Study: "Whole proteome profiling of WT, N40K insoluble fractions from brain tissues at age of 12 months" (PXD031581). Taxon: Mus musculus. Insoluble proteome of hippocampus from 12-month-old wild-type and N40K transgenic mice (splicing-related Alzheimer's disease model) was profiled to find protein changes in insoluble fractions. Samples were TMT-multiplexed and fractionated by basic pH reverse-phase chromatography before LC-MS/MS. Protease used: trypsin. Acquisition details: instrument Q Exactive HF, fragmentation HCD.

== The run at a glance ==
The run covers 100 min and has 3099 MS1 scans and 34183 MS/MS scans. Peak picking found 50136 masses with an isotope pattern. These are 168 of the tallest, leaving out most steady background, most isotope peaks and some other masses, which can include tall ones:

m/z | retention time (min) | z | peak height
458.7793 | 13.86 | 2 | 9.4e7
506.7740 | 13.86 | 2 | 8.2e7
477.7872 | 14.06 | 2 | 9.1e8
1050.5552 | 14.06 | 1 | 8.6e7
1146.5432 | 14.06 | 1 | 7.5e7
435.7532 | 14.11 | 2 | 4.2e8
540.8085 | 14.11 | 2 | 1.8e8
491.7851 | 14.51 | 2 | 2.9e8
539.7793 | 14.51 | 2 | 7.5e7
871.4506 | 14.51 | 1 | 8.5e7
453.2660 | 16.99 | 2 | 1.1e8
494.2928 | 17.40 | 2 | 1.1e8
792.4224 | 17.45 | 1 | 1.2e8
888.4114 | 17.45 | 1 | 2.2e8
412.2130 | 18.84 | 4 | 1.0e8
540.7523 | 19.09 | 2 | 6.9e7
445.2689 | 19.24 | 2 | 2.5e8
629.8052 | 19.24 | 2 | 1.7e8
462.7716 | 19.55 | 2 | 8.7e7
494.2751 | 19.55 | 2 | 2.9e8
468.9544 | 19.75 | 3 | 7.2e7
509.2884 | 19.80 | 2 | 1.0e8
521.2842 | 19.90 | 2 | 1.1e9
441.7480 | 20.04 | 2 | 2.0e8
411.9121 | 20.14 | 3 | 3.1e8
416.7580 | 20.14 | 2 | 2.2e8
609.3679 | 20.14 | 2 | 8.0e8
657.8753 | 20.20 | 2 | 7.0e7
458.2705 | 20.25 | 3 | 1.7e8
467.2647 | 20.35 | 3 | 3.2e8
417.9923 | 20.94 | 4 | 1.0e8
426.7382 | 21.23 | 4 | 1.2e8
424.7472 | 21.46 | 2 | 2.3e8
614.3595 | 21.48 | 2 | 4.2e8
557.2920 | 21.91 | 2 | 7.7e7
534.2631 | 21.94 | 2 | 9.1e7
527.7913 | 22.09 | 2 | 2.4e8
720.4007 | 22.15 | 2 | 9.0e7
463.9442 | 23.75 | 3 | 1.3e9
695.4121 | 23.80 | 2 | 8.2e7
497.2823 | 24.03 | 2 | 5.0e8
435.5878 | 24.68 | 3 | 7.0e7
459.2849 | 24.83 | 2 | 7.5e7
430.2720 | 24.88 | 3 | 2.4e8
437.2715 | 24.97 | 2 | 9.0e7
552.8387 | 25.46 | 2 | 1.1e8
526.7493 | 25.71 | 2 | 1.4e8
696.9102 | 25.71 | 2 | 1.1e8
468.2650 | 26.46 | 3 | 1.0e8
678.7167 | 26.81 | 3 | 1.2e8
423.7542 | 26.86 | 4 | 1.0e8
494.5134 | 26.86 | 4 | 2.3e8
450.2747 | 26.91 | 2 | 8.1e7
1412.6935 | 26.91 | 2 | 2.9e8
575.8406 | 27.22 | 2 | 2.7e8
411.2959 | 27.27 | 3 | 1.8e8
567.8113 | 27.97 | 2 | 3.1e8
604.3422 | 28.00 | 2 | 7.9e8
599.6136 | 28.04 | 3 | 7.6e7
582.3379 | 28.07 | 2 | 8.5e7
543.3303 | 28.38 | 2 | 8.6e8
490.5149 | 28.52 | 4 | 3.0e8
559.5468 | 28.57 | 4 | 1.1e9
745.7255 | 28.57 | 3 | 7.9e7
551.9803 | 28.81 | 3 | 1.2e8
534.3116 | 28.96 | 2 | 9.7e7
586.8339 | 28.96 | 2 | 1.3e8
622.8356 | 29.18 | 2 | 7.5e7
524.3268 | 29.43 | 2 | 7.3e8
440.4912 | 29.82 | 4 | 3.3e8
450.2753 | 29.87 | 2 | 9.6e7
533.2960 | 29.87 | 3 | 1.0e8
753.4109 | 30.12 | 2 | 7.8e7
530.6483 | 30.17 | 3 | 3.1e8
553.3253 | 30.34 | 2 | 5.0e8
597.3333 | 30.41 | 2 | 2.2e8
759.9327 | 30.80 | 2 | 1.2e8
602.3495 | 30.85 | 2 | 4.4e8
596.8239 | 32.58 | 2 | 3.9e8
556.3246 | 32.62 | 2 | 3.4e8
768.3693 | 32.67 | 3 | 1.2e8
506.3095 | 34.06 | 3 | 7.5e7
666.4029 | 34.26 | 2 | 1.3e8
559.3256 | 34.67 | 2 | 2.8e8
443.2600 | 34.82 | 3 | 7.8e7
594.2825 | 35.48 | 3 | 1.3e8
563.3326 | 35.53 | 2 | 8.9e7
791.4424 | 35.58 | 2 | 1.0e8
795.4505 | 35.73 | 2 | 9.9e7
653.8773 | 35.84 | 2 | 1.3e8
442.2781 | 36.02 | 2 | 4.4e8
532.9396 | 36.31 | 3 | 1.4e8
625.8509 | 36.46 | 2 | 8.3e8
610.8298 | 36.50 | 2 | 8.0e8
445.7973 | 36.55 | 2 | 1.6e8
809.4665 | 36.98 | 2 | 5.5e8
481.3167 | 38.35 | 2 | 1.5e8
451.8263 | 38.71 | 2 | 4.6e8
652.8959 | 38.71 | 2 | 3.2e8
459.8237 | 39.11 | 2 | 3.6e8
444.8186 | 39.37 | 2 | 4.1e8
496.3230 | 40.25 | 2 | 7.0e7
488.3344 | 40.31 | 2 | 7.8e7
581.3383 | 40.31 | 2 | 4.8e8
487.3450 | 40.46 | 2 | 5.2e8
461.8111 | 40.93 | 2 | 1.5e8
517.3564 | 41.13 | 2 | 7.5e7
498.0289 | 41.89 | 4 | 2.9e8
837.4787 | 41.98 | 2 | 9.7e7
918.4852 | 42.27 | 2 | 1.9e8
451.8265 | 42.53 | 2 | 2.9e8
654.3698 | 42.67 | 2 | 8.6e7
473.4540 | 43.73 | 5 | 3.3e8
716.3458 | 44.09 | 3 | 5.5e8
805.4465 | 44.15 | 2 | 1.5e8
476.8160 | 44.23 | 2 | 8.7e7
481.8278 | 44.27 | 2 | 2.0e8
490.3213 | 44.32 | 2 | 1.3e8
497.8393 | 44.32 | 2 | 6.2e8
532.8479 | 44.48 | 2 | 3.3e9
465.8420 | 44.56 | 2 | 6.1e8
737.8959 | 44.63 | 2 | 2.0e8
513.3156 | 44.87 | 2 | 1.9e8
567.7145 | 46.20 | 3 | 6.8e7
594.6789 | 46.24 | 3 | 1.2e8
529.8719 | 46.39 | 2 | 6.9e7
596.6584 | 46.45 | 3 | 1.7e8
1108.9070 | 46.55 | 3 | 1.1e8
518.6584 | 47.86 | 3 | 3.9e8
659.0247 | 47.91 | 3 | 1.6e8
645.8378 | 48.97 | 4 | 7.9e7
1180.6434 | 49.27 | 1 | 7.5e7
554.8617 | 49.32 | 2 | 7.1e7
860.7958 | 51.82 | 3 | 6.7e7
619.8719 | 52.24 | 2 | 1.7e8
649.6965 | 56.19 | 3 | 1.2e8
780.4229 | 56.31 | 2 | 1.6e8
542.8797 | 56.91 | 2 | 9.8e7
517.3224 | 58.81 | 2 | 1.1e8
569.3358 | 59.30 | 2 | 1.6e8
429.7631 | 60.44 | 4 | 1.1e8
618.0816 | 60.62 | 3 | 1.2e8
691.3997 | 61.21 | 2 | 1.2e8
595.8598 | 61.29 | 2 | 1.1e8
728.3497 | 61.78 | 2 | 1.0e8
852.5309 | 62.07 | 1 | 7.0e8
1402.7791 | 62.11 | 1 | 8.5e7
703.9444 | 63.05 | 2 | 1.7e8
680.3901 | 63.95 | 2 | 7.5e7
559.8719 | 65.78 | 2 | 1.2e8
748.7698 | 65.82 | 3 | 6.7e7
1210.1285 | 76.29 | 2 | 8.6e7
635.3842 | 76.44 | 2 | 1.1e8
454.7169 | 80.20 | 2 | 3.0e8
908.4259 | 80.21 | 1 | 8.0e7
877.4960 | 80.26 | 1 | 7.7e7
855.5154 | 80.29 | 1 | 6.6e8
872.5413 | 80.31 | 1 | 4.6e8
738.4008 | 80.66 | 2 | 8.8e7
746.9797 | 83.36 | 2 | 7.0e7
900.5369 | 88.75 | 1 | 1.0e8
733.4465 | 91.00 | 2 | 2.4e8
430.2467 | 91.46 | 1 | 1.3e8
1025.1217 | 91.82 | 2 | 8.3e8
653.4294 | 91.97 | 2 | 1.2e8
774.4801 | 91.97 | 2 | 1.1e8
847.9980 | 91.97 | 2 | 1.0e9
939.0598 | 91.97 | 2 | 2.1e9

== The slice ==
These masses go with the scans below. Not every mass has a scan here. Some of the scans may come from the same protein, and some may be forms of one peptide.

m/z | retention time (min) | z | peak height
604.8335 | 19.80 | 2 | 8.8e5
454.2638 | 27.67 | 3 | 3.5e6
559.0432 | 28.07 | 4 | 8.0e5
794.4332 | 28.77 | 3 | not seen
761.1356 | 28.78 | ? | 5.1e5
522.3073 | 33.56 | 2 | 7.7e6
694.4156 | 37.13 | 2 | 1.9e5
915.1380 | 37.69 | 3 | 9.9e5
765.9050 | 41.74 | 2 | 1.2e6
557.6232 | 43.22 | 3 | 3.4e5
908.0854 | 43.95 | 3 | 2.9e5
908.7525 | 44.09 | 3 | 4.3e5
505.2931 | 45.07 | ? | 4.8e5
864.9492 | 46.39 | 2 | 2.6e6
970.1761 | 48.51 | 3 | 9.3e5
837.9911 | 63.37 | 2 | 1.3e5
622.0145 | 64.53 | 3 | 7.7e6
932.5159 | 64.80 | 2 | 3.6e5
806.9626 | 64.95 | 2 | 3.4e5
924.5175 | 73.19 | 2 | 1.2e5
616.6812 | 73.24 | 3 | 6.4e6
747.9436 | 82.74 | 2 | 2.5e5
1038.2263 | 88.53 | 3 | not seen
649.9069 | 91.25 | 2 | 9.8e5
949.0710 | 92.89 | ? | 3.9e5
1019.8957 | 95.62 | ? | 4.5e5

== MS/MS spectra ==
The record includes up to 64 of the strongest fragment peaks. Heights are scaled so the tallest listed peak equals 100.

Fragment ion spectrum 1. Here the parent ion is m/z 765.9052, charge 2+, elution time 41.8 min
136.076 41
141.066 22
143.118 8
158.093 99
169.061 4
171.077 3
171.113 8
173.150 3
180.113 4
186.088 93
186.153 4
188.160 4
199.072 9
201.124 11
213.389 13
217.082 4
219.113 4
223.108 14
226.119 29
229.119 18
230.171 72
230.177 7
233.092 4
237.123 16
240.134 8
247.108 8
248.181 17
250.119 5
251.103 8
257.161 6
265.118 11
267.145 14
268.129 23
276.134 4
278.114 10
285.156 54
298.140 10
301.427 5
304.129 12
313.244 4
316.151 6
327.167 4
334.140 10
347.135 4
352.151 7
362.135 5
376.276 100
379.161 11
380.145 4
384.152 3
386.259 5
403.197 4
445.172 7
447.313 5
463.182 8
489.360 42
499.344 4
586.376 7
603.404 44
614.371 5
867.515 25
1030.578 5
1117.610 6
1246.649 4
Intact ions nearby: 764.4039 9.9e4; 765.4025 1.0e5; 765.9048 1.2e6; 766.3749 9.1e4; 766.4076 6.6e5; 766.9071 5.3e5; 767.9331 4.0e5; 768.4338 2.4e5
Assignment: NAVESYTYNIK(+229.16)
How sure: 0.99
Close rivals: none
Source protein: Heat shock-related 70 kDa protein 2 (Hspa2, P17156)
Assigned peaks: [(136.076, "imm(Y)"), (143.118, "AV-CO internal"), (158.093, "a2"), (169.061, "b2-NH3"), (171.113, "AV internal"), (186.088, "b2"), (199.072, "ES-H2O internal"), (201.124, "VE-CO internal"), (217.082, "ES internal"), (223.108, "SY-CO internal"), (229.119, "VE internal"), (230.171, "tag ion"), (233.092, "SY-H2O internal"), (237.123, "YT-CO internal"), (247.108, "YT-H2O internal"), (250.119, "YN-CO internal"), (251.103, "SY internal"), (257.161, "a3"), (265.118, "YT internal"), (267.145, "b3-H2O"), (268.129, "b3-NH3"), (278.114, "YN internal"), (285.156, "b3"), (298.140, "VES-H2O internal"), (316.151, "VES internal"), (334.140, "SYT-H2O internal"), (352.151, "SYT internal"), (362.135, "ESY-H2O internal"), (376.276, "y1"), (379.161, "TYN internal"), (380.145, "ESY internal"), (489.360, "y2"), (586.376, "y3-NH3"), (603.404, "y3"), (867.515, "y5"), (1030.578, "y6"), (1117.610, "y7"), (1246.649, "y8")]

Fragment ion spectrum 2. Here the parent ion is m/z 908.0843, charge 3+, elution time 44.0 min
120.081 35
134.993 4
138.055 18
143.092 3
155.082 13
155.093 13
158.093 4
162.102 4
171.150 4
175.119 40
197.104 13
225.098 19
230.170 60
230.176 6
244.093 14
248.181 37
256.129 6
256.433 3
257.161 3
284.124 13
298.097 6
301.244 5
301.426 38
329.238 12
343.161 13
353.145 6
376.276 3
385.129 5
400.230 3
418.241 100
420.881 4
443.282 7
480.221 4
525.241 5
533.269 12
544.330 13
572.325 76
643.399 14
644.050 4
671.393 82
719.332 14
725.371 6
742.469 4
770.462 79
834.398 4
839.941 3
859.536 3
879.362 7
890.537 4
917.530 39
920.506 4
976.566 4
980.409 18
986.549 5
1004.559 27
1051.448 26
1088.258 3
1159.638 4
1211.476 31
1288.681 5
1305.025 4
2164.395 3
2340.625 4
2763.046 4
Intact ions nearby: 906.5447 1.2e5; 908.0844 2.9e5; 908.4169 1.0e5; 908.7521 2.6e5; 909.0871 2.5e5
Assignment: (+229.16)-VNEVVFSPGESHC(+57.02)ATC(+57.02)GEDGSVR
How sure: 0.99
Close rivals: none
Source protein: WD repeat-containing protein 90 (Wdr90, Q6ZPG2)
Assigned peaks: [(120.081, "imm(F)"), (155.082, "PG internal"), (158.093, "y1-NH3"), (175.119, "y1"), (197.104, "SH-CO internal"), (225.098, "SH internal"), (230.170, "tag ion"), (244.093, "NE internal"), (257.161, "y2-NH3"), (284.124, "PGE internal"), (298.097, "HC(+57.02) internal"), (301.244, "a1"), (329.238, "b1"), (343.161, "NEV internal"), (385.129, "SHC(+57.02) internal"), (400.230, "y4-H2O"), (418.241, "y4"), (443.282, "b2"), (533.269, "y5"), (544.330, "a3"), (572.325, "b3"), (643.399, "a4"), (671.393, "b4"), (719.332, "y7"), (742.469, "a5"), (770.462, "b5"), (879.362, "y8"), (917.530, "b6"), (976.566, "a7"), (980.409, "y9"), (986.549, "b7-H2O"), (1004.559, "b7"), (1051.448, "y10"), (1211.476, "y11")]

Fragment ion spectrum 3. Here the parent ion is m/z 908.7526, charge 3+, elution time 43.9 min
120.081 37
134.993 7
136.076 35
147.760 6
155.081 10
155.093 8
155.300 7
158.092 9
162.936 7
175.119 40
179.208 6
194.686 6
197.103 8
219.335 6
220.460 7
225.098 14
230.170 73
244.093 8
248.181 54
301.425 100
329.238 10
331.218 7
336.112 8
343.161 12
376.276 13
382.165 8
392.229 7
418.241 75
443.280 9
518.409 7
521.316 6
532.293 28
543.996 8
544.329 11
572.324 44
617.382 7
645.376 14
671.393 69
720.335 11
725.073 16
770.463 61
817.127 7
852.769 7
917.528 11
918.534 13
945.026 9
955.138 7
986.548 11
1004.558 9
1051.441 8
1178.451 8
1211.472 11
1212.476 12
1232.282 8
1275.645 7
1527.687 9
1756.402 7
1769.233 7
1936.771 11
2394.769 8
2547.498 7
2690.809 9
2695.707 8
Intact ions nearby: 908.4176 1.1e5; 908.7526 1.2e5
Assignment: (+229.16)-VNEVVFSPGESHC(+57.02)ATC(+57.02)GEDGSVR via the M+2 peak
How sure: 0.99
Close rivals: none
Source protein: WD repeat-containing protein 90 (Wdr90, Q6ZPG2)
Assigned peaks: [(120.081, "imm(F)"), (158.092, "y1-NH3"), (175.119, "y1"), (230.170, "tag ion"), (329.238, "b1"), (343.161, "NEV internal"), (418.241, "y4"), (443.280, "b2"), (544.329, "a3"), (572.324, "b3"), (671.393, "b4"), (770.463, "b5"), (917.528, "b6"), (918.534, "b6 isotope"), (986.548, "b7-H2O"), (1004.558, "b7"), (1051.441, "y10"), (1211.472, "y11"), (1212.476, "y11 isotope")]

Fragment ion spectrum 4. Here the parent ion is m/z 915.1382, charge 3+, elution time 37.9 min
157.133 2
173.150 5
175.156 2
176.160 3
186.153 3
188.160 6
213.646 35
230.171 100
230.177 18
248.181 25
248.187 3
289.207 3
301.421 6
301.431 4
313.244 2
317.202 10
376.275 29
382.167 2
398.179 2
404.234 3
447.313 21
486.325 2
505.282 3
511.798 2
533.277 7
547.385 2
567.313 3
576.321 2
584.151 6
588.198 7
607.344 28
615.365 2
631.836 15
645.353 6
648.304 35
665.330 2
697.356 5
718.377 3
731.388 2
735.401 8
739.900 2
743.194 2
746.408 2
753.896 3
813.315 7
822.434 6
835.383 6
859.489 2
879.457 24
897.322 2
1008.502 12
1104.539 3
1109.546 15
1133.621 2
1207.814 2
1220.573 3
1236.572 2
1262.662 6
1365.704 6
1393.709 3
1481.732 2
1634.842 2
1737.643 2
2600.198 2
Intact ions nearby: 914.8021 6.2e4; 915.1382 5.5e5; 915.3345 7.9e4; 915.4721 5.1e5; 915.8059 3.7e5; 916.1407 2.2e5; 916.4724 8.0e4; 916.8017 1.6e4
Assignment: (+229.16)-SSEDK(+229.16)QEMLQTEGSQC(+57.02)AK(+229.16)
How sure: 0.99
Close rivals: none
Source protein: V-type proton ATPase subunit H (Atp6v1h, Q8BVE3)
Assigned peaks: [(230.171, "tag ion"), (289.207, "a1"), (317.202, "b1"), (376.275, "y1"), (404.234, "b2"), (447.313, "y2"), (486.325, "K(+229.16)Q internal"), (505.282, "a3"), (533.277, "b3"), (567.313, "b6++"), (607.344, "y3"), (615.365, "K(+229.16)QE internal"), (631.836, "b7++"), (648.304, "b4"), (697.356, "b8++"), (718.377, "y4-NH3"), (735.401, "y4"), (746.408, "K(+229.16)QEM internal"), (753.896, "b9++"), (822.434, "y5"), (879.457, "y6"), (1008.502, "y7"), (1109.546, "y8"), (1133.621, "b6"), (1220.573, "y9-NH3"), (1262.662, "b7"), (1365.704, "a8"), (1393.709, "b8"), (1481.732, "y11"), (1634.842, "b10")]

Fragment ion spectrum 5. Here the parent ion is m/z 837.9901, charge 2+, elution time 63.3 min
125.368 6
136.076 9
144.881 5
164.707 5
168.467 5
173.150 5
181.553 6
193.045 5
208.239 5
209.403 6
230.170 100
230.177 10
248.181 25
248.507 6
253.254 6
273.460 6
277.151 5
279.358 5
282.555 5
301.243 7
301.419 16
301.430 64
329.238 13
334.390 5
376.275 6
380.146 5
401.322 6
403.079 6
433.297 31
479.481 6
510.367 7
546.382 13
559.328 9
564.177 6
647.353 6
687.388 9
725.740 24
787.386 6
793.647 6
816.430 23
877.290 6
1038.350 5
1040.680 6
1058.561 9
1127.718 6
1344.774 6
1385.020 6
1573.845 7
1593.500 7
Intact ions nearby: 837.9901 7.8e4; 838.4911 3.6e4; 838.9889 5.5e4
Assignment: (+229.16)-VTEQEIEAIGK(+229.16)
How sure: 0.99
Close rivals: none
Source protein: Deoxyhypusine hydroxylase (Dohh, Q99LN9)
Assigned peaks: [(230.170, "tag ion"), (301.243, "a1"), (329.238, "b1"), (376.275, "y1"), (433.297, "y2"), (546.382, "y3"), (559.328, "b3"), (687.388, "b4"), (816.430, "b5"), (1058.561, "b7")]

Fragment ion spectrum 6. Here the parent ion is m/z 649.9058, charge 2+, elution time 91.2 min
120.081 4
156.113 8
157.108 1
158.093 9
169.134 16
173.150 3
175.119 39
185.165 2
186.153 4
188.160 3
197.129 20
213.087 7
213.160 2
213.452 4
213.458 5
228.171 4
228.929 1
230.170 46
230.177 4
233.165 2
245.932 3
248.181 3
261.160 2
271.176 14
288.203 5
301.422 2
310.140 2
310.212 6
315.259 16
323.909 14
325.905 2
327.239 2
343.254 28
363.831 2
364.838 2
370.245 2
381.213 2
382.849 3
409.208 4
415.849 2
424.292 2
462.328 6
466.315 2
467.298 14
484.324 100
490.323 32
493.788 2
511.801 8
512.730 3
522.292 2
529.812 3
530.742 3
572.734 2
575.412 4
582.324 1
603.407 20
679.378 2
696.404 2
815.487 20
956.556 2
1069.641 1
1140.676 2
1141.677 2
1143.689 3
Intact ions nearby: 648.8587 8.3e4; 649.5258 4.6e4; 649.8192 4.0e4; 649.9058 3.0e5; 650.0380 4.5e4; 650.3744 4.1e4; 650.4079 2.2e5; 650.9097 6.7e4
Assignment: (+229.16)-LFLPDPVLR
How sure: 0.99
Close rivals: none
Source protein: WD repeat-containing protein 90 (Wdr90, Q6ZPG2)
Assigned peaks: [(120.081, "imm(F)"), (157.108, "y1-H2O"), (158.093, "y1-NH3"), (169.134, "PV-CO internal"), (175.119, "y1"), (185.165, "VL-CO internal"), (197.129, "PV internal"), (213.087, "PD internal"), (213.160, "VL internal"), (230.170, "tag ion"), (233.165, "FL-CO internal"), (261.160, "FL internal"), (271.176, "y2-NH3"), (288.203, "y2"), (310.140, "PDP internal"), (310.212, "PVL internal"), (315.259, "a1"), (343.254, "b1"), (370.245, "y3-NH3"), (409.208, "PDPV internal"), (462.328, "a2"), (466.315, "y4-H2O"), (467.298, "y4-NH3"), (484.324, "y4"), (490.323, "b2"), (522.292, "PDPVL internal"), (575.412, "a3"), (582.324, "y5-NH3"), (603.407, "b3"), (679.378, "y6-NH3"), (696.404, "y6"), (815.487, "b5"), (956.556, "y8")]

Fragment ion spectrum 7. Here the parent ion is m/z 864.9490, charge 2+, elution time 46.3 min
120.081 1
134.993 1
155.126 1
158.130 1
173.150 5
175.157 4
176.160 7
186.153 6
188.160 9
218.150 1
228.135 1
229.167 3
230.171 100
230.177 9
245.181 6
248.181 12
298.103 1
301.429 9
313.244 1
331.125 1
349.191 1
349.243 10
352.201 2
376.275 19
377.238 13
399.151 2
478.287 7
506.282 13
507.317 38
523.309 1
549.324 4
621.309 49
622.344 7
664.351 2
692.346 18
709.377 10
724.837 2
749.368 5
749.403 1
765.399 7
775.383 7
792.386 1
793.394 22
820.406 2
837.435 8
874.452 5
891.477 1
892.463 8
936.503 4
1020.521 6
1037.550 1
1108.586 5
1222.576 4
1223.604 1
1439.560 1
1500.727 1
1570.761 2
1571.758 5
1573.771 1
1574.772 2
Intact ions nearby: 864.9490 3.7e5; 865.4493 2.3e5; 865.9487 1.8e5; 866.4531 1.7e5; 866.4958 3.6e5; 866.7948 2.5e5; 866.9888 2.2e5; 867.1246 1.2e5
Assignment: (+229.16)-FEDATVQSDMK(+229.16)
How sure: 0.99
Close rivals: none
Source protein: Heat shock-related 70 kDa protein 2 (Hspa2, P17156)
Assigned peaks: [(120.081, "imm(F)"), (228.135, "VQ internal"), (230.171, "tag ion"), (331.125, "QSD internal"), (349.243, "a1"), (376.275, "y1"), (377.238, "b1"), (478.287, "a2"), (506.282, "b2"), (507.317, "y2"), (621.309, "b3"), (622.344, "y3"), (664.351, "a4"), (692.346, "b4"), (709.377, "y4"), (765.399, "a5"), (775.383, "b5-H2O"), (793.394, "b5"), (820.406, "y5-NH3"), (837.435, "y5"), (874.452, "b6-H2O"), (892.463, "b6"), (936.503, "y6"), (1020.521, "b7"), (1037.550, "y7"), (1108.586, "y8"), (1222.576, "b9"), (1223.604, "y9")]

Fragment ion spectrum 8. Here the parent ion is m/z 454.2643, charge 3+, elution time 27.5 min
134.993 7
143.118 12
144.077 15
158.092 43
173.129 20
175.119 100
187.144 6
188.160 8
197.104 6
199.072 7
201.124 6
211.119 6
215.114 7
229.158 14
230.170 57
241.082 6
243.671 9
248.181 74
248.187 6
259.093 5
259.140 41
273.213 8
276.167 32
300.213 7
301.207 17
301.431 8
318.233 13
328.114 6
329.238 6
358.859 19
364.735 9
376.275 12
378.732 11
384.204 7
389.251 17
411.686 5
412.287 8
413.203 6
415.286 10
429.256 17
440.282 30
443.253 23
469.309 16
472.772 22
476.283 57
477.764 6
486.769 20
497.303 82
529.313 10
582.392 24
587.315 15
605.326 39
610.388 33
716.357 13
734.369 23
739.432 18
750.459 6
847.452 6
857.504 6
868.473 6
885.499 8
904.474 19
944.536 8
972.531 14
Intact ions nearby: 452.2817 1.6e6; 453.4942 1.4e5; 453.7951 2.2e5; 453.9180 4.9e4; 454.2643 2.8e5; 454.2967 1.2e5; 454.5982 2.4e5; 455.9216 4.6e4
Assignment: (+229.16)-ARGLEESITR
How sure: 0.99
Close rivals: none
Source protein: Paralemmin-1 (Palm, Q9Z0P4)
Assigned peaks: [(158.092, "y1-NH3"), (173.129, "SI-CO internal"), (175.119, "y1"), (201.124, "SI internal"), (229.158, "b2++"), (230.170, "tag ion"), (241.082, "EE-H2O internal"), (259.093, "EE internal"), (259.140, "y2-NH3"), (273.213, "a1"), (276.167, "y2"), (301.207, "b1"), (378.732, "b5++"), (389.251, "y3"), (440.282, "b2-NH3"), (443.253, "b6++"), (476.283, "y4"), (477.764, "b7-H2O++"), (486.769, "b7++"), (497.303, "b3-NH3"), (587.315, "y5-H2O"), (605.326, "y5"), (610.388, "b4-NH3"), (716.357, "y6-H2O"), (734.369, "y6"), (739.432, "b5-NH3"), (847.452, "y7"), (857.504, "a6"), (868.473, "b6-NH3"), (885.499, "b6"), (904.474, "y8"), (944.536, "a7"), (972.531, "b7")]

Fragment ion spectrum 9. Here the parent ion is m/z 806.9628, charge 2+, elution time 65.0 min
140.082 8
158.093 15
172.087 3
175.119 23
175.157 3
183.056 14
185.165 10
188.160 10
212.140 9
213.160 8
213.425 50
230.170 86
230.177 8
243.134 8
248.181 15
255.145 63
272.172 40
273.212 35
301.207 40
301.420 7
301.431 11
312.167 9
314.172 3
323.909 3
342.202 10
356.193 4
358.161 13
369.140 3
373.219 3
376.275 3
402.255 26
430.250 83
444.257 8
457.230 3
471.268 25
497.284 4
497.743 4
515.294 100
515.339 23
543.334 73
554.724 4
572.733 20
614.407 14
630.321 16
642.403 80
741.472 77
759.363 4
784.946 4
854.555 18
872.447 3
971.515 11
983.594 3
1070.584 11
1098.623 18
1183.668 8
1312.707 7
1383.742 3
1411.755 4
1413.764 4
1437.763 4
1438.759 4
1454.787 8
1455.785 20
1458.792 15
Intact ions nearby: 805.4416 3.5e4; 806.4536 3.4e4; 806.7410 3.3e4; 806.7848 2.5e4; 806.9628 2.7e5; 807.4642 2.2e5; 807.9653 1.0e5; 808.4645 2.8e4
Assignment: (+229.16)-AELVVIEDAATPR
How sure: 0.99
Close rivals: none
Source protein: Paralemmin-1 (Palm, Q9Z0P4)
Assigned peaks: [(158.093, "y1-NH3"), (175.119, "y1"), (185.165, "LV-CO internal"), (213.160, "LV internal"), (230.170, "tag ion"), (243.134, "EL internal"), (255.145, "y2-NH3"), (272.172, "y2"), (273.212, "a1"), (301.207, "b1"), (342.202, "ELV internal"), (356.193, "y3-NH3"), (358.161, "IED internal"), (373.219, "y3"), (402.255, "a2"), (430.250, "b2"), (444.257, "y4"), (457.230, "VIED internal"), (497.284, "y5-H2O"), (515.294, "y5"), (515.339, "a3"), (543.334, "b3"), (614.407, "a4"), (630.321, "y6"), (642.403, "b4"), (741.472, "b5"), (759.363, "y7"), (854.555, "b6"), (872.447, "y8"), (971.515, "y9"), (983.594, "b7"), (1070.584, "y10"), (1098.623, "b8"), (1183.668, "y11"), (1312.707, "y12")]

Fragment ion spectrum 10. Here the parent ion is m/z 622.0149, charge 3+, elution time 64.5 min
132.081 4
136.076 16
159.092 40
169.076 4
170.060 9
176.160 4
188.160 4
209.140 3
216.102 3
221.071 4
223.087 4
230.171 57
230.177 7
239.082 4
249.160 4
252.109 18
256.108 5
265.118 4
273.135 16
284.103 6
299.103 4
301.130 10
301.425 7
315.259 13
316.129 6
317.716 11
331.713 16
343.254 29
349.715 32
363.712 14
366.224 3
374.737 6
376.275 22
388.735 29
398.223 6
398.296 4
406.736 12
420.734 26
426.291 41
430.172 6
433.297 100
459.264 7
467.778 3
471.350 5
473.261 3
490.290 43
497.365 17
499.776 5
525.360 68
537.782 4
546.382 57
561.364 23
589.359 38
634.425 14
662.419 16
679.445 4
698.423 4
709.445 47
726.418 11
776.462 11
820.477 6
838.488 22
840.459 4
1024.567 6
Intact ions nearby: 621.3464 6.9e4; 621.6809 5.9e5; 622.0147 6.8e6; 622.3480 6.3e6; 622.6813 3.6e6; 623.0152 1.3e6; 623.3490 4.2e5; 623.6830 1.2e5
Assignment: (+229.16)-LM(+15.99)VHNWEYLGK(+229.16)
How sure: 0.99
Close rivals: none
Source protein: V-type proton ATPase subunit H (Atp6v1h, Q8BVE3)
Assigned peaks: [(136.076, "imm(Y)"), (159.092, "imm(W)"), (230.171, "tag ion"), (252.109, "HN internal"), (273.135, "NW-CO internal"), (301.130, "NW internal"), (315.259, "a1"), (316.129, "WE internal"), (343.254, "b1"), (363.712, "b4++"), (376.275, "y1"), (420.734, "b5++"), (426.291, "b2-CH4SO"), (430.172, "NWE internal"), (433.297, "y2"), (490.290, "b2"), (525.360, "b3-CH4SO"), (546.382, "y3"), (561.364, "a3"), (589.359, "b3"), (662.419, "b4-CH4SO"), (698.423, "a4"), (709.445, "y4"), (726.418, "b4"), (776.462, "b5-CH4SO"), (820.477, "y5-H2O"), (838.488, "y5"), (840.459, "b5"), (1024.567, "y6")]

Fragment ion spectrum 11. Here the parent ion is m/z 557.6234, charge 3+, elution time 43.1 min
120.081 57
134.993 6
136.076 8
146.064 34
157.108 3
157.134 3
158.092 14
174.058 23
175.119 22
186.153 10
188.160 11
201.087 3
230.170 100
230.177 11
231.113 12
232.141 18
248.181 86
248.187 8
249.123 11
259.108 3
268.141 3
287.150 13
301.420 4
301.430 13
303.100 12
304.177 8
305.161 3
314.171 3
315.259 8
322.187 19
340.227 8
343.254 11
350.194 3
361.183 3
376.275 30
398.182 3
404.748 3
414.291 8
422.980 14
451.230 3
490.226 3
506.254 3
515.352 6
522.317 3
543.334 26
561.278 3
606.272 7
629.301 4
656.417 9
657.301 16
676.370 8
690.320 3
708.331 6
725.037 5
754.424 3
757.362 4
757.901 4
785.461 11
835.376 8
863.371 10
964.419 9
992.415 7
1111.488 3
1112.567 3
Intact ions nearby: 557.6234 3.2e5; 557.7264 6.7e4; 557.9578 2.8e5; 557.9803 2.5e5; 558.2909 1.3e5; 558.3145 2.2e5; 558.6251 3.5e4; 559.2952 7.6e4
Assignment: (+42.01)-MEFRQEEFRK(+229.16)
How sure: 0.98
Close rivals: none
Source protein: Vesicular glutamate transporter 1 (Slc17a7, Q3TXX4)
Assigned peaks: [(120.081, "imm(F)"), (146.064, "a1"), (174.058, "b1"), (230.170, "tag ion"), (303.100, "b2"), (340.227, "y3++"), (376.275, "y1"), (404.748, "y4++"), (515.352, "y2-NH3"), (561.278, "EFRQ internal"), (606.272, "b4"), (676.370, "y8-NH3++"), (835.376, "a6"), (863.371, "b6"), (964.419, "a7"), (992.415, "b7")]
Another precursor seems to contribute: (+229.16)-IAELEIQREEGR (3+), giving y1 175.119, y2 232.141, y3 361.183, b2 414.291, y4 490.226, b3 543.334, b4 656.417, b5 785.461

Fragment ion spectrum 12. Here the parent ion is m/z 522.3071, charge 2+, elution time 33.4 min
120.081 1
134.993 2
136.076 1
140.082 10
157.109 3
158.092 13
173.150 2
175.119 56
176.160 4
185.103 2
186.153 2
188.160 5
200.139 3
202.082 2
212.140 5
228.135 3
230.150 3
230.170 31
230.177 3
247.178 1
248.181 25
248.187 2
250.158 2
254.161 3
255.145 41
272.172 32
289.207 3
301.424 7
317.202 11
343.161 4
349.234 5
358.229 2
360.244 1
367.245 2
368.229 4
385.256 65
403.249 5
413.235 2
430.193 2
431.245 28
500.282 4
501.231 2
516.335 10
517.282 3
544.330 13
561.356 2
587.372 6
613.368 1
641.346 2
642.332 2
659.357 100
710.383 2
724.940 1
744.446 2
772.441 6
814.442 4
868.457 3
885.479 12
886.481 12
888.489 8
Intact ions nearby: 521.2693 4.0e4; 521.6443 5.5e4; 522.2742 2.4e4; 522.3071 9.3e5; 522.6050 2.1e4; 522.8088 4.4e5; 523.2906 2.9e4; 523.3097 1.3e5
Assignment: (+229.16)-SNIDIPR
How sure: 0.99
Close rivals: none
Source protein: Membrane-associated phosphatidylinositol transfer protein 2 (Pitpnm2, Q6ZPQ6)
Assigned peaks: [(157.109, "y1-H2O"), (158.092, "y1-NH3"), (175.119, "y1"), (200.139, "NI-CO internal"), (228.135, "NI internal"), (230.170, "tag ion"), (254.161, "y2-H2O"), (255.145, "y2-NH3"), (272.172, "y2"), (289.207, "a1"), (317.202, "b1"), (343.161, "NID internal"), (367.245, "y3-H2O"), (368.229, "y3-NH3"), (385.256, "y3"), (403.249, "a2"), (413.235, "b2-H2O"), (431.245, "b2"), (500.282, "y4"), (516.335, "a3"), (544.330, "b3"), (613.368, "y5"), (641.346, "b4-H2O"), (642.332, "b4-NH3"), (659.357, "b4"), (710.383, "y6-NH3"), (744.446, "a5"), (772.441, "b5")]

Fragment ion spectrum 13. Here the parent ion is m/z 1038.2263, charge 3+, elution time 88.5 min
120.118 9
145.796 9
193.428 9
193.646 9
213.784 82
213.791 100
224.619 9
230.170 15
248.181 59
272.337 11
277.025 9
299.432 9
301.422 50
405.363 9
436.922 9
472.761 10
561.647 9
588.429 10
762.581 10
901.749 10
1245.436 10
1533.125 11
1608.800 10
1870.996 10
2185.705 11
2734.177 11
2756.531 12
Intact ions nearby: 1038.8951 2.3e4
Assignment: unidentified

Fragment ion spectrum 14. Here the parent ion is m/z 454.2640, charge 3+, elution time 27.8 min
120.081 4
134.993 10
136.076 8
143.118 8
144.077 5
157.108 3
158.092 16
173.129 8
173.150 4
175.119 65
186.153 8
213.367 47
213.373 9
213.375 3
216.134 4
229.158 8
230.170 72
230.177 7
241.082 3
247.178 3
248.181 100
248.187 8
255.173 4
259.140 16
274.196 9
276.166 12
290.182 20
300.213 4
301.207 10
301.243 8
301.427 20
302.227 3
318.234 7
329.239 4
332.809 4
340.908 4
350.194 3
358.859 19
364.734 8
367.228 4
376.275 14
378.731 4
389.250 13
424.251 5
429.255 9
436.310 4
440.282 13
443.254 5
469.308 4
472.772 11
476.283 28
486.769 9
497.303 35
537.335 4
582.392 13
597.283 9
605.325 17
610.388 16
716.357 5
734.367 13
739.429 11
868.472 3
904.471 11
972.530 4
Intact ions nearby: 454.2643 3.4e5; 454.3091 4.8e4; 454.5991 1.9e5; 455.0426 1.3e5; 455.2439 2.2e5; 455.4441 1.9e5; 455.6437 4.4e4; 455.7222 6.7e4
Same precursor as scan 8 and at about the same time. The peaks in common include that scan's b7++, y1, y2, y3, y4, y5, y6 and y8.
Assignment: (+229.16)-ARGLEESITR
How sure: 0.99
Close rivals: none
Source protein: Paralemmin-1 (Palm, Q9Z0P4)
Assigned peaks: [(157.108, "y1-H2O"), (158.092, "y1-NH3"), (175.119, "y1"), (229.158, "b2++"), (230.170, "tag ion"), (259.140, "y2-NH3"), (276.166, "y2"), (301.207, "b1"), (378.731, "b5++"), (389.250, "y3"), (440.282, "b2-NH3"), (443.254, "b6++"), (476.283, "y4"), (486.769, "b7++"), (497.303, "b3-NH3"), (605.325, "y5"), (610.388, "b4-NH3"), (716.357, "y6-H2O"), (734.367, "y6"), (739.429, "b5-NH3"), (868.472, "b6-NH3"), (904.471, "y8"), (972.530, "b7")]

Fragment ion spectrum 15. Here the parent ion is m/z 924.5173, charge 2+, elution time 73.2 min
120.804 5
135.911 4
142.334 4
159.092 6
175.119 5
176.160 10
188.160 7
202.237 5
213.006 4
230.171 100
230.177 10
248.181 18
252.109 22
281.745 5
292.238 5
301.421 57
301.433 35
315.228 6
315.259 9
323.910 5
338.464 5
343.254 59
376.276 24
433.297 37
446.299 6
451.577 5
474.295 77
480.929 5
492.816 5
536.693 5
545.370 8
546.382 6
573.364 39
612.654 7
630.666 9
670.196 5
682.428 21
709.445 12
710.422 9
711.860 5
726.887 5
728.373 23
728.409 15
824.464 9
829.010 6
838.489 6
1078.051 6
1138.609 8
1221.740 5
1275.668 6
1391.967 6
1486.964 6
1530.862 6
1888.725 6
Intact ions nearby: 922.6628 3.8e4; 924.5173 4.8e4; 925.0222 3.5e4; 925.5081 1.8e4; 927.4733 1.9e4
Compared with scan 10, this peptide measures about 16.00 Da lighter. Recurring here: scan 10's b1, y1, y2, y3, y4 and y5. Shifted by that mass: scan 10's b2 to 474.295, b3 to 573.364, b4 to 710.422, b5 to 824.464.
Assignment: (+229.16)-LMVHNWEYLGK(+229.16)
How sure: 0.99
Close rivals: none
Source protein: V-type proton ATPase subunit H (Atp6v1h, Q8BVE3)
Assigned peaks: [(159.092, "imm(W)"), (230.171, "tag ion"), (252.109, "HN internal"), (315.259, "a1"), (343.254, "b1"), (376.276, "y1"), (433.297, "y2"), (446.299, "a2"), (474.295, "b2"), (545.370, "a3"), (546.382, "y3"), (573.364, "b3"), (682.428, "a4"), (709.445, "y4"), (710.422, "b4"), (728.373, "b10-NH3++"), (824.464, "b5"), (838.489, "y5"), (1138.609, "y7"), (1275.668, "y8")]

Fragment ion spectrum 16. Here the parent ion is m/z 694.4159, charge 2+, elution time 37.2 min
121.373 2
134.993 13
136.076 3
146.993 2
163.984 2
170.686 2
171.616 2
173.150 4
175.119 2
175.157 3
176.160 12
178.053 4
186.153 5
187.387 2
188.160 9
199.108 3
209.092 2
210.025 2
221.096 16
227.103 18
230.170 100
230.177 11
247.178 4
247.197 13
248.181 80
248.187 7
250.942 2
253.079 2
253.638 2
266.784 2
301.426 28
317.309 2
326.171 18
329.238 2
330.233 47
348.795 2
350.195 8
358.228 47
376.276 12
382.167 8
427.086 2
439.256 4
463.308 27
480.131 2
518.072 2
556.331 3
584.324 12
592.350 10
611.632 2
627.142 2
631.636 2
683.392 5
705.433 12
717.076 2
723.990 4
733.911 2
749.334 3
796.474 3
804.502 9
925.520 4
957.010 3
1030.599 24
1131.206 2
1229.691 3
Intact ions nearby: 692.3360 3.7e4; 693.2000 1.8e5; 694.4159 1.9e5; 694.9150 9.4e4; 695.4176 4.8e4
Assignment: (+229.16)-QPEVLESK(+229.16)
How sure: 0.99
Close rivals: none
Source protein: Caspase activity and apoptosis inhibitor 1 (Caap1, Q8VDY9)
Assigned peaks: [(230.170, "tag ion"), (326.171, "PEV internal"), (330.233, "a1"), (358.228, "b1"), (376.276, "y1"), (439.256, "PEVL internal"), (463.308, "y2"), (556.331, "a3"), (584.324, "b3"), (592.350, "y3"), (683.392, "b4"), (705.433, "y4"), (796.474, "b5"), (804.502, "y5"), (925.520, "b6"), (1030.599, "y7")]

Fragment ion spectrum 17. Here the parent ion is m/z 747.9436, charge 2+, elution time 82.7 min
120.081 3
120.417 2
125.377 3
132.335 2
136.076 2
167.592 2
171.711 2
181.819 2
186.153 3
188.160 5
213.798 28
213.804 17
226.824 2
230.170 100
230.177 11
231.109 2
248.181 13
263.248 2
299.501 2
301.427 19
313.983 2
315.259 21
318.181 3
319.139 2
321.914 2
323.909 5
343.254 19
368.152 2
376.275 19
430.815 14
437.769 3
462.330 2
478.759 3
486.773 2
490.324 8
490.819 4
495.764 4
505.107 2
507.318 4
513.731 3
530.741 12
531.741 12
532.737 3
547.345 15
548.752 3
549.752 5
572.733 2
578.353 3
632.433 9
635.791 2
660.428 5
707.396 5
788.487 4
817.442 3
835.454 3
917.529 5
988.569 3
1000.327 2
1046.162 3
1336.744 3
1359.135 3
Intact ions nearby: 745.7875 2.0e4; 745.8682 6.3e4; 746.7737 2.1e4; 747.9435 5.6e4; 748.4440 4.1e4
Assignment: (+229.16)-LFGLQEAMK(+229.16)
How sure: 0.99
Close rivals: none
Source protein: Retinoic acid-induced protein 1 (Rai1, Q61818)
Assigned peaks: [(120.081, "imm(F)"), (230.170, "tag ion"), (315.259, "a1"), (318.181, "FGL internal"), (343.254, "b1"), (376.275, "y1"), (462.330, "a2"), (490.324, "b2"), (507.318, "y2"), (547.345, "b3"), (578.353, "y3"), (632.433, "a4"), (660.428, "b4"), (707.396, "y4"), (788.487, "b5"), (817.442, "y5-H2O"), (835.454, "y5"), (917.529, "b6"), (988.569, "b7")]

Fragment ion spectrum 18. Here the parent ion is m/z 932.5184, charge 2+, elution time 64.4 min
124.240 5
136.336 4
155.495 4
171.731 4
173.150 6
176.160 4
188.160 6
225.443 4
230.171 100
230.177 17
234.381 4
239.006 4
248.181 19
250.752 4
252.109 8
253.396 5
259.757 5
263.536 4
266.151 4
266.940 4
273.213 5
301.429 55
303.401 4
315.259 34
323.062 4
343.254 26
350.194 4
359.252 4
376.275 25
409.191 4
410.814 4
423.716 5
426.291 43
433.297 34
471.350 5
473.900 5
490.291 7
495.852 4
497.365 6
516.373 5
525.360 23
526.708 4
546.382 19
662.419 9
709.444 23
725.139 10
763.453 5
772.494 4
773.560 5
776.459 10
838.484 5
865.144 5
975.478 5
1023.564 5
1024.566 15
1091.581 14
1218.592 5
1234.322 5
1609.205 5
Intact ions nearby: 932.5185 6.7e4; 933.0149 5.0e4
Same neutral mass as scan 10, in a different charge state and at about the same time. Shared peaks include scan 10's b1, b2, y1, y2, y3, y4, y5 and y6.
Assignment: (+229.16)-LM(+15.99)VHNWEYLGK(+229.16)
How sure: 0.99
Close rivals: none
Source protein: V-type proton ATPase subunit H (Atp6v1h, Q8BVE3)
Assigned peaks: [(230.171, "tag ion"), (315.259, "a1"), (343.254, "b1"), (359.252, "y1-NH3"), (376.275, "y1"), (426.291, "b2-CH4SO"), (433.297, "y2"), (490.291, "b2"), (525.360, "b3-CH4SO"), (546.382, "y3"), (662.419, "b4-CH4SO"), (709.444, "y4"), (776.459, "b5-CH4SO"), (838.484, "y5"), (1024.566, "y6"), (1091.581, "b7-CH4SO")]

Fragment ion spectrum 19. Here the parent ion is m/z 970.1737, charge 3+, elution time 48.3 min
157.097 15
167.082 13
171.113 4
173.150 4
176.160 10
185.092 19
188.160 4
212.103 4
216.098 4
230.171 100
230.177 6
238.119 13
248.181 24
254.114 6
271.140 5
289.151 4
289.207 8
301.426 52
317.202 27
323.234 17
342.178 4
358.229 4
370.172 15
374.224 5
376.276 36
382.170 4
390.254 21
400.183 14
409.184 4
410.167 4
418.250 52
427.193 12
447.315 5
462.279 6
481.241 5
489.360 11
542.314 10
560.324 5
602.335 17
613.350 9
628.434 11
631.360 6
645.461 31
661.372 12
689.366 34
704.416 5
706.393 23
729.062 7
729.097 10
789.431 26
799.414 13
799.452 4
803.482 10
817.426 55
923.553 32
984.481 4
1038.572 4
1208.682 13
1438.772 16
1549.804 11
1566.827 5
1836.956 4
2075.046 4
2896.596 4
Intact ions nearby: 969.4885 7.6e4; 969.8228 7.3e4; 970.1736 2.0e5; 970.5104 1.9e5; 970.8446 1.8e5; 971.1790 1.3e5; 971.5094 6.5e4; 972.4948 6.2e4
Assignment: (+229.16)-STPSSQPSANGVQTEGLDYDRLK(+229.16)
How sure: 0.99
Close rivals: none
Source protein: Protein enabled homolog (Enah, Q03173)
Assigned peaks: [(157.097, "GV internal"), (167.082, "PS-H2O internal"), (171.113, "GL internal"), (185.092, "PS internal"), (216.098, "SQ internal"), (230.171, "tag ion"), (271.140, "NGV internal"), (289.207, "a1"), (317.202, "b1"), (323.234, "y3++"), (342.178, "ANGV internal"), (370.172, "PSAN internal"), (376.276, "y1"), (390.254, "a2"), (400.183, "PSSQ internal"), (418.250, "b2"), (427.193, "PSANG internal"), (462.279, "y5++"), (489.360, "y2"), (602.335, "b4"), (628.434, "y3-NH3"), (645.461, "y3"), (661.372, "a5"), (689.366, "b5"), (789.431, "a6"), (799.414, "b6-H2O"), (817.426, "b6"), (923.553, "y5"), (984.481, "b8-NH3"), (1038.572, "y6"), (1208.682, "y8"), (1438.772, "y10"), (1549.804, "y11-NH3"), (1566.827, "y11"), (1836.956, "y14"), (2075.046, "y17-NH3")]

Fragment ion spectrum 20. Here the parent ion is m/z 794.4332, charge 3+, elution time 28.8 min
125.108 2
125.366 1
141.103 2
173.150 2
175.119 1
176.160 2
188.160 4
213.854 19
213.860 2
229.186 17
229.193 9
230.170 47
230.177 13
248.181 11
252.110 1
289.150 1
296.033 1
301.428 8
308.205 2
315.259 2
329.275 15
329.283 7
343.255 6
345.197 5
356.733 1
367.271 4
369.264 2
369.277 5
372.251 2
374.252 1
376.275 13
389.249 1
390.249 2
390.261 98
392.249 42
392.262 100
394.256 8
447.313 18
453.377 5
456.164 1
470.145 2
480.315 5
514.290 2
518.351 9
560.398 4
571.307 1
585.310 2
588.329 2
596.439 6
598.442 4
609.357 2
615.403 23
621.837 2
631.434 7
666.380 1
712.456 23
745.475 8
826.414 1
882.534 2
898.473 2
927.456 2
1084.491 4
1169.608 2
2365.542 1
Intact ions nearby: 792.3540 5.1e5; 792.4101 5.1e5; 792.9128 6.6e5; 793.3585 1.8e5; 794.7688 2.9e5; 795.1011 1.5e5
Assignment: (+229.16)-N(+0.98)SRPSSPVNTPSSQPPAAK(+229.16)
How sure: 0.90
Close rivals: none
Source protein: Protein enabled homolog (Enah, Q03173)
Assigned peaks: [(230.170, "tag ion"), (308.205, "y4++"), (345.197, "b1"), (356.733, "y5++"), (376.275, "y1"), (447.313, "y2"), (518.351, "y3"), (571.307, "b3-NH3"), (585.310, "b9++"), (588.329, "b3"), (615.403, "y4"), (712.456, "y5"), (826.414, "b14-H2O++"), (1169.608, "b9")]

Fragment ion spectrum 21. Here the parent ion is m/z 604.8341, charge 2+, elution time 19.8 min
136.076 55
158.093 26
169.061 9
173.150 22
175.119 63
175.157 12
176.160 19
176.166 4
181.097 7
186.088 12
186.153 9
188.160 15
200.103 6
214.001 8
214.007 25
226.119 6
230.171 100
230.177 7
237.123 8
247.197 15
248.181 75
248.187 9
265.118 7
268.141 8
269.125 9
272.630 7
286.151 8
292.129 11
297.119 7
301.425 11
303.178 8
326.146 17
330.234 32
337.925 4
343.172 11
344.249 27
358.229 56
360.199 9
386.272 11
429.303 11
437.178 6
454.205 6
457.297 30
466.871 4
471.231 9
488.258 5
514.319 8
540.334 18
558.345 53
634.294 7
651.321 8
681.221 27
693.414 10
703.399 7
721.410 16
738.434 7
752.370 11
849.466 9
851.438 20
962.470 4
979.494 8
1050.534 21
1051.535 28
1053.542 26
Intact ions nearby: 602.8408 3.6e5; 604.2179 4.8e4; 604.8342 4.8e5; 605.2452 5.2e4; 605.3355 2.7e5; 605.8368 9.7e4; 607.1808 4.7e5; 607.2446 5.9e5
Assignment: (+229.16)-QVTYQGQR
How sure: 0.99
Close rivals: none
Source protein: Calpain-1 catalytic subunit (Capn1, O35350)
Assigned peaks: [(136.076, "imm(Y)"), (158.093, "y1-NH3"), (175.119, "y1"), (186.088, "QG internal"), (230.171, "tag ion"), (237.123, "TY-CO internal"), (265.118, "TY internal"), (286.151, "y2-NH3"), (292.129, "YQ internal"), (303.178, "y2"), (330.234, "a1"), (343.172, "y3-NH3"), (358.229, "b1"), (360.199, "y3"), (429.303, "a2"), (457.297, "b2"), (471.231, "y4-NH3"), (488.258, "y4"), (540.334, "b3-H2O"), (558.345, "b3"), (634.294, "y5-NH3"), (651.321, "y5"), (693.414, "a4"), (703.399, "b4-H2O"), (721.410, "b4"), (752.370, "y6"), (849.466, "b5"), (851.438, "y7")]

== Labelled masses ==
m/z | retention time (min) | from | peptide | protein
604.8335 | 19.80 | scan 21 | (+229.16)-QVTYQGQR | Capn1
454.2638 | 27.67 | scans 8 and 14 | (+229.16)-ARGLEESITR | Palm
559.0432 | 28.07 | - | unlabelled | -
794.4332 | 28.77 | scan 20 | (+229.16)-N(+0.98)SRPSSPVNTPSSQPPAAK(+229.16) | Enah
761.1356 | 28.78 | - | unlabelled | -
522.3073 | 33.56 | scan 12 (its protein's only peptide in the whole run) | (+229.16)-SNIDIPR | Pitpnm2 (rests on one peptide)
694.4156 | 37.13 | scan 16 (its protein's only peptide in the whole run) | (+229.16)-QPEVLESK(+229.16) | Caap1 (rests on one peptide)
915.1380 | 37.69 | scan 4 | (+229.16)-SSEDK(+229.16)QEMLQTEGSQC(+57.02)AK(+229.16) | Atp6v1h
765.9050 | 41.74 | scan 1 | NAVESYTYNIK(+229.16) | Hspa2
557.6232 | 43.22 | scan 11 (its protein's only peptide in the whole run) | (+42.01)-MEFRQEEFRK(+229.16) | Slc17a7 (rests on one peptide)
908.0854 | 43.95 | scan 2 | (+229.16)-VNEVVFSPGESHC(+57.02)ATC(+57.02)GEDGSVR | Wdr90
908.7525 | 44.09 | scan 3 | (+229.16)-VNEVVFSPGESHC(+57.02)ATC(+57.02)GEDGSVR via the M+2 peak | Wdr90
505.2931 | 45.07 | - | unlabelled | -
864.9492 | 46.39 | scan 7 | (+229.16)-FEDATVQSDMK(+229.16) | Hspa2
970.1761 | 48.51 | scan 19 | (+229.16)-STPSSQPSANGVQTEGLDYDRLK(+229.16) | Enah
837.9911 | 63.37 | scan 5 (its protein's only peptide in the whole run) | (+229.16)-VTEQEIEAIGK(+229.16) | Dohh (rests on one peptide)
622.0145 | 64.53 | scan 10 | (+229.16)-LM(+15.99)VHNWEYLGK(+229.16) | Atp6v1h
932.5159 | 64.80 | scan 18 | (+229.16)-LM(+15.99)VHNWEYLGK(+229.16) | Atp6v1h
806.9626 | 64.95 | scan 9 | (+229.16)-AELVVIEDAATPR | Palm
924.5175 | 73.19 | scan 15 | (+229.16)-LMVHNWEYLGK(+229.16) | Atp6v1h
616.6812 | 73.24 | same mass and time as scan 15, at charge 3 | (+229.16)-LMVHNWEYLGK(+229.16) | Atp6v1h
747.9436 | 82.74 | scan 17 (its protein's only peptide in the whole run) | (+229.16)-LFGLQEAMK(+229.16) | Rai1 (rests on one peptide)
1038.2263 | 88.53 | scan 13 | unlabelled | -
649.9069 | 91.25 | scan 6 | (+229.16)-LFLPDPVLR | Wdr90
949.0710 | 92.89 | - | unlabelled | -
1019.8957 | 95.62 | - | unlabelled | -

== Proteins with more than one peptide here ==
- Scans 1 and 7: 2 peptides of Heat shock-related 70 kDa protein 2 (Hspa2, P17156). These scans cover residues 79-89 and 543-553 of its 633 residues.
- Scans 2, 3 and 6: 2 peptides of WD repeat-containing protein 90 (Wdr90, Q6ZPG2). These scans cover residues 414-422 and 1564-1586 of its 1874 residues.
- Scans 4, 10, 15 and 18: 2 peptides of V-type proton ATPase subunit H (Atp6v1h, Q8BVE3). These scans cover residues 58-75 and 459-469 of its 483 residues.
- Scans 8, 9 and 14: 2 peptides of Paralemmin-1 (Palm, Q9Z0P4). These scans cover residues 81-90 and 325-337 of its 383 residues.
- Scans 19 and 20: 2 peptides of Protein enabled homolog (Enah, Q03173). These scans cover residues 350-368 and 748-770 of its 802 residues.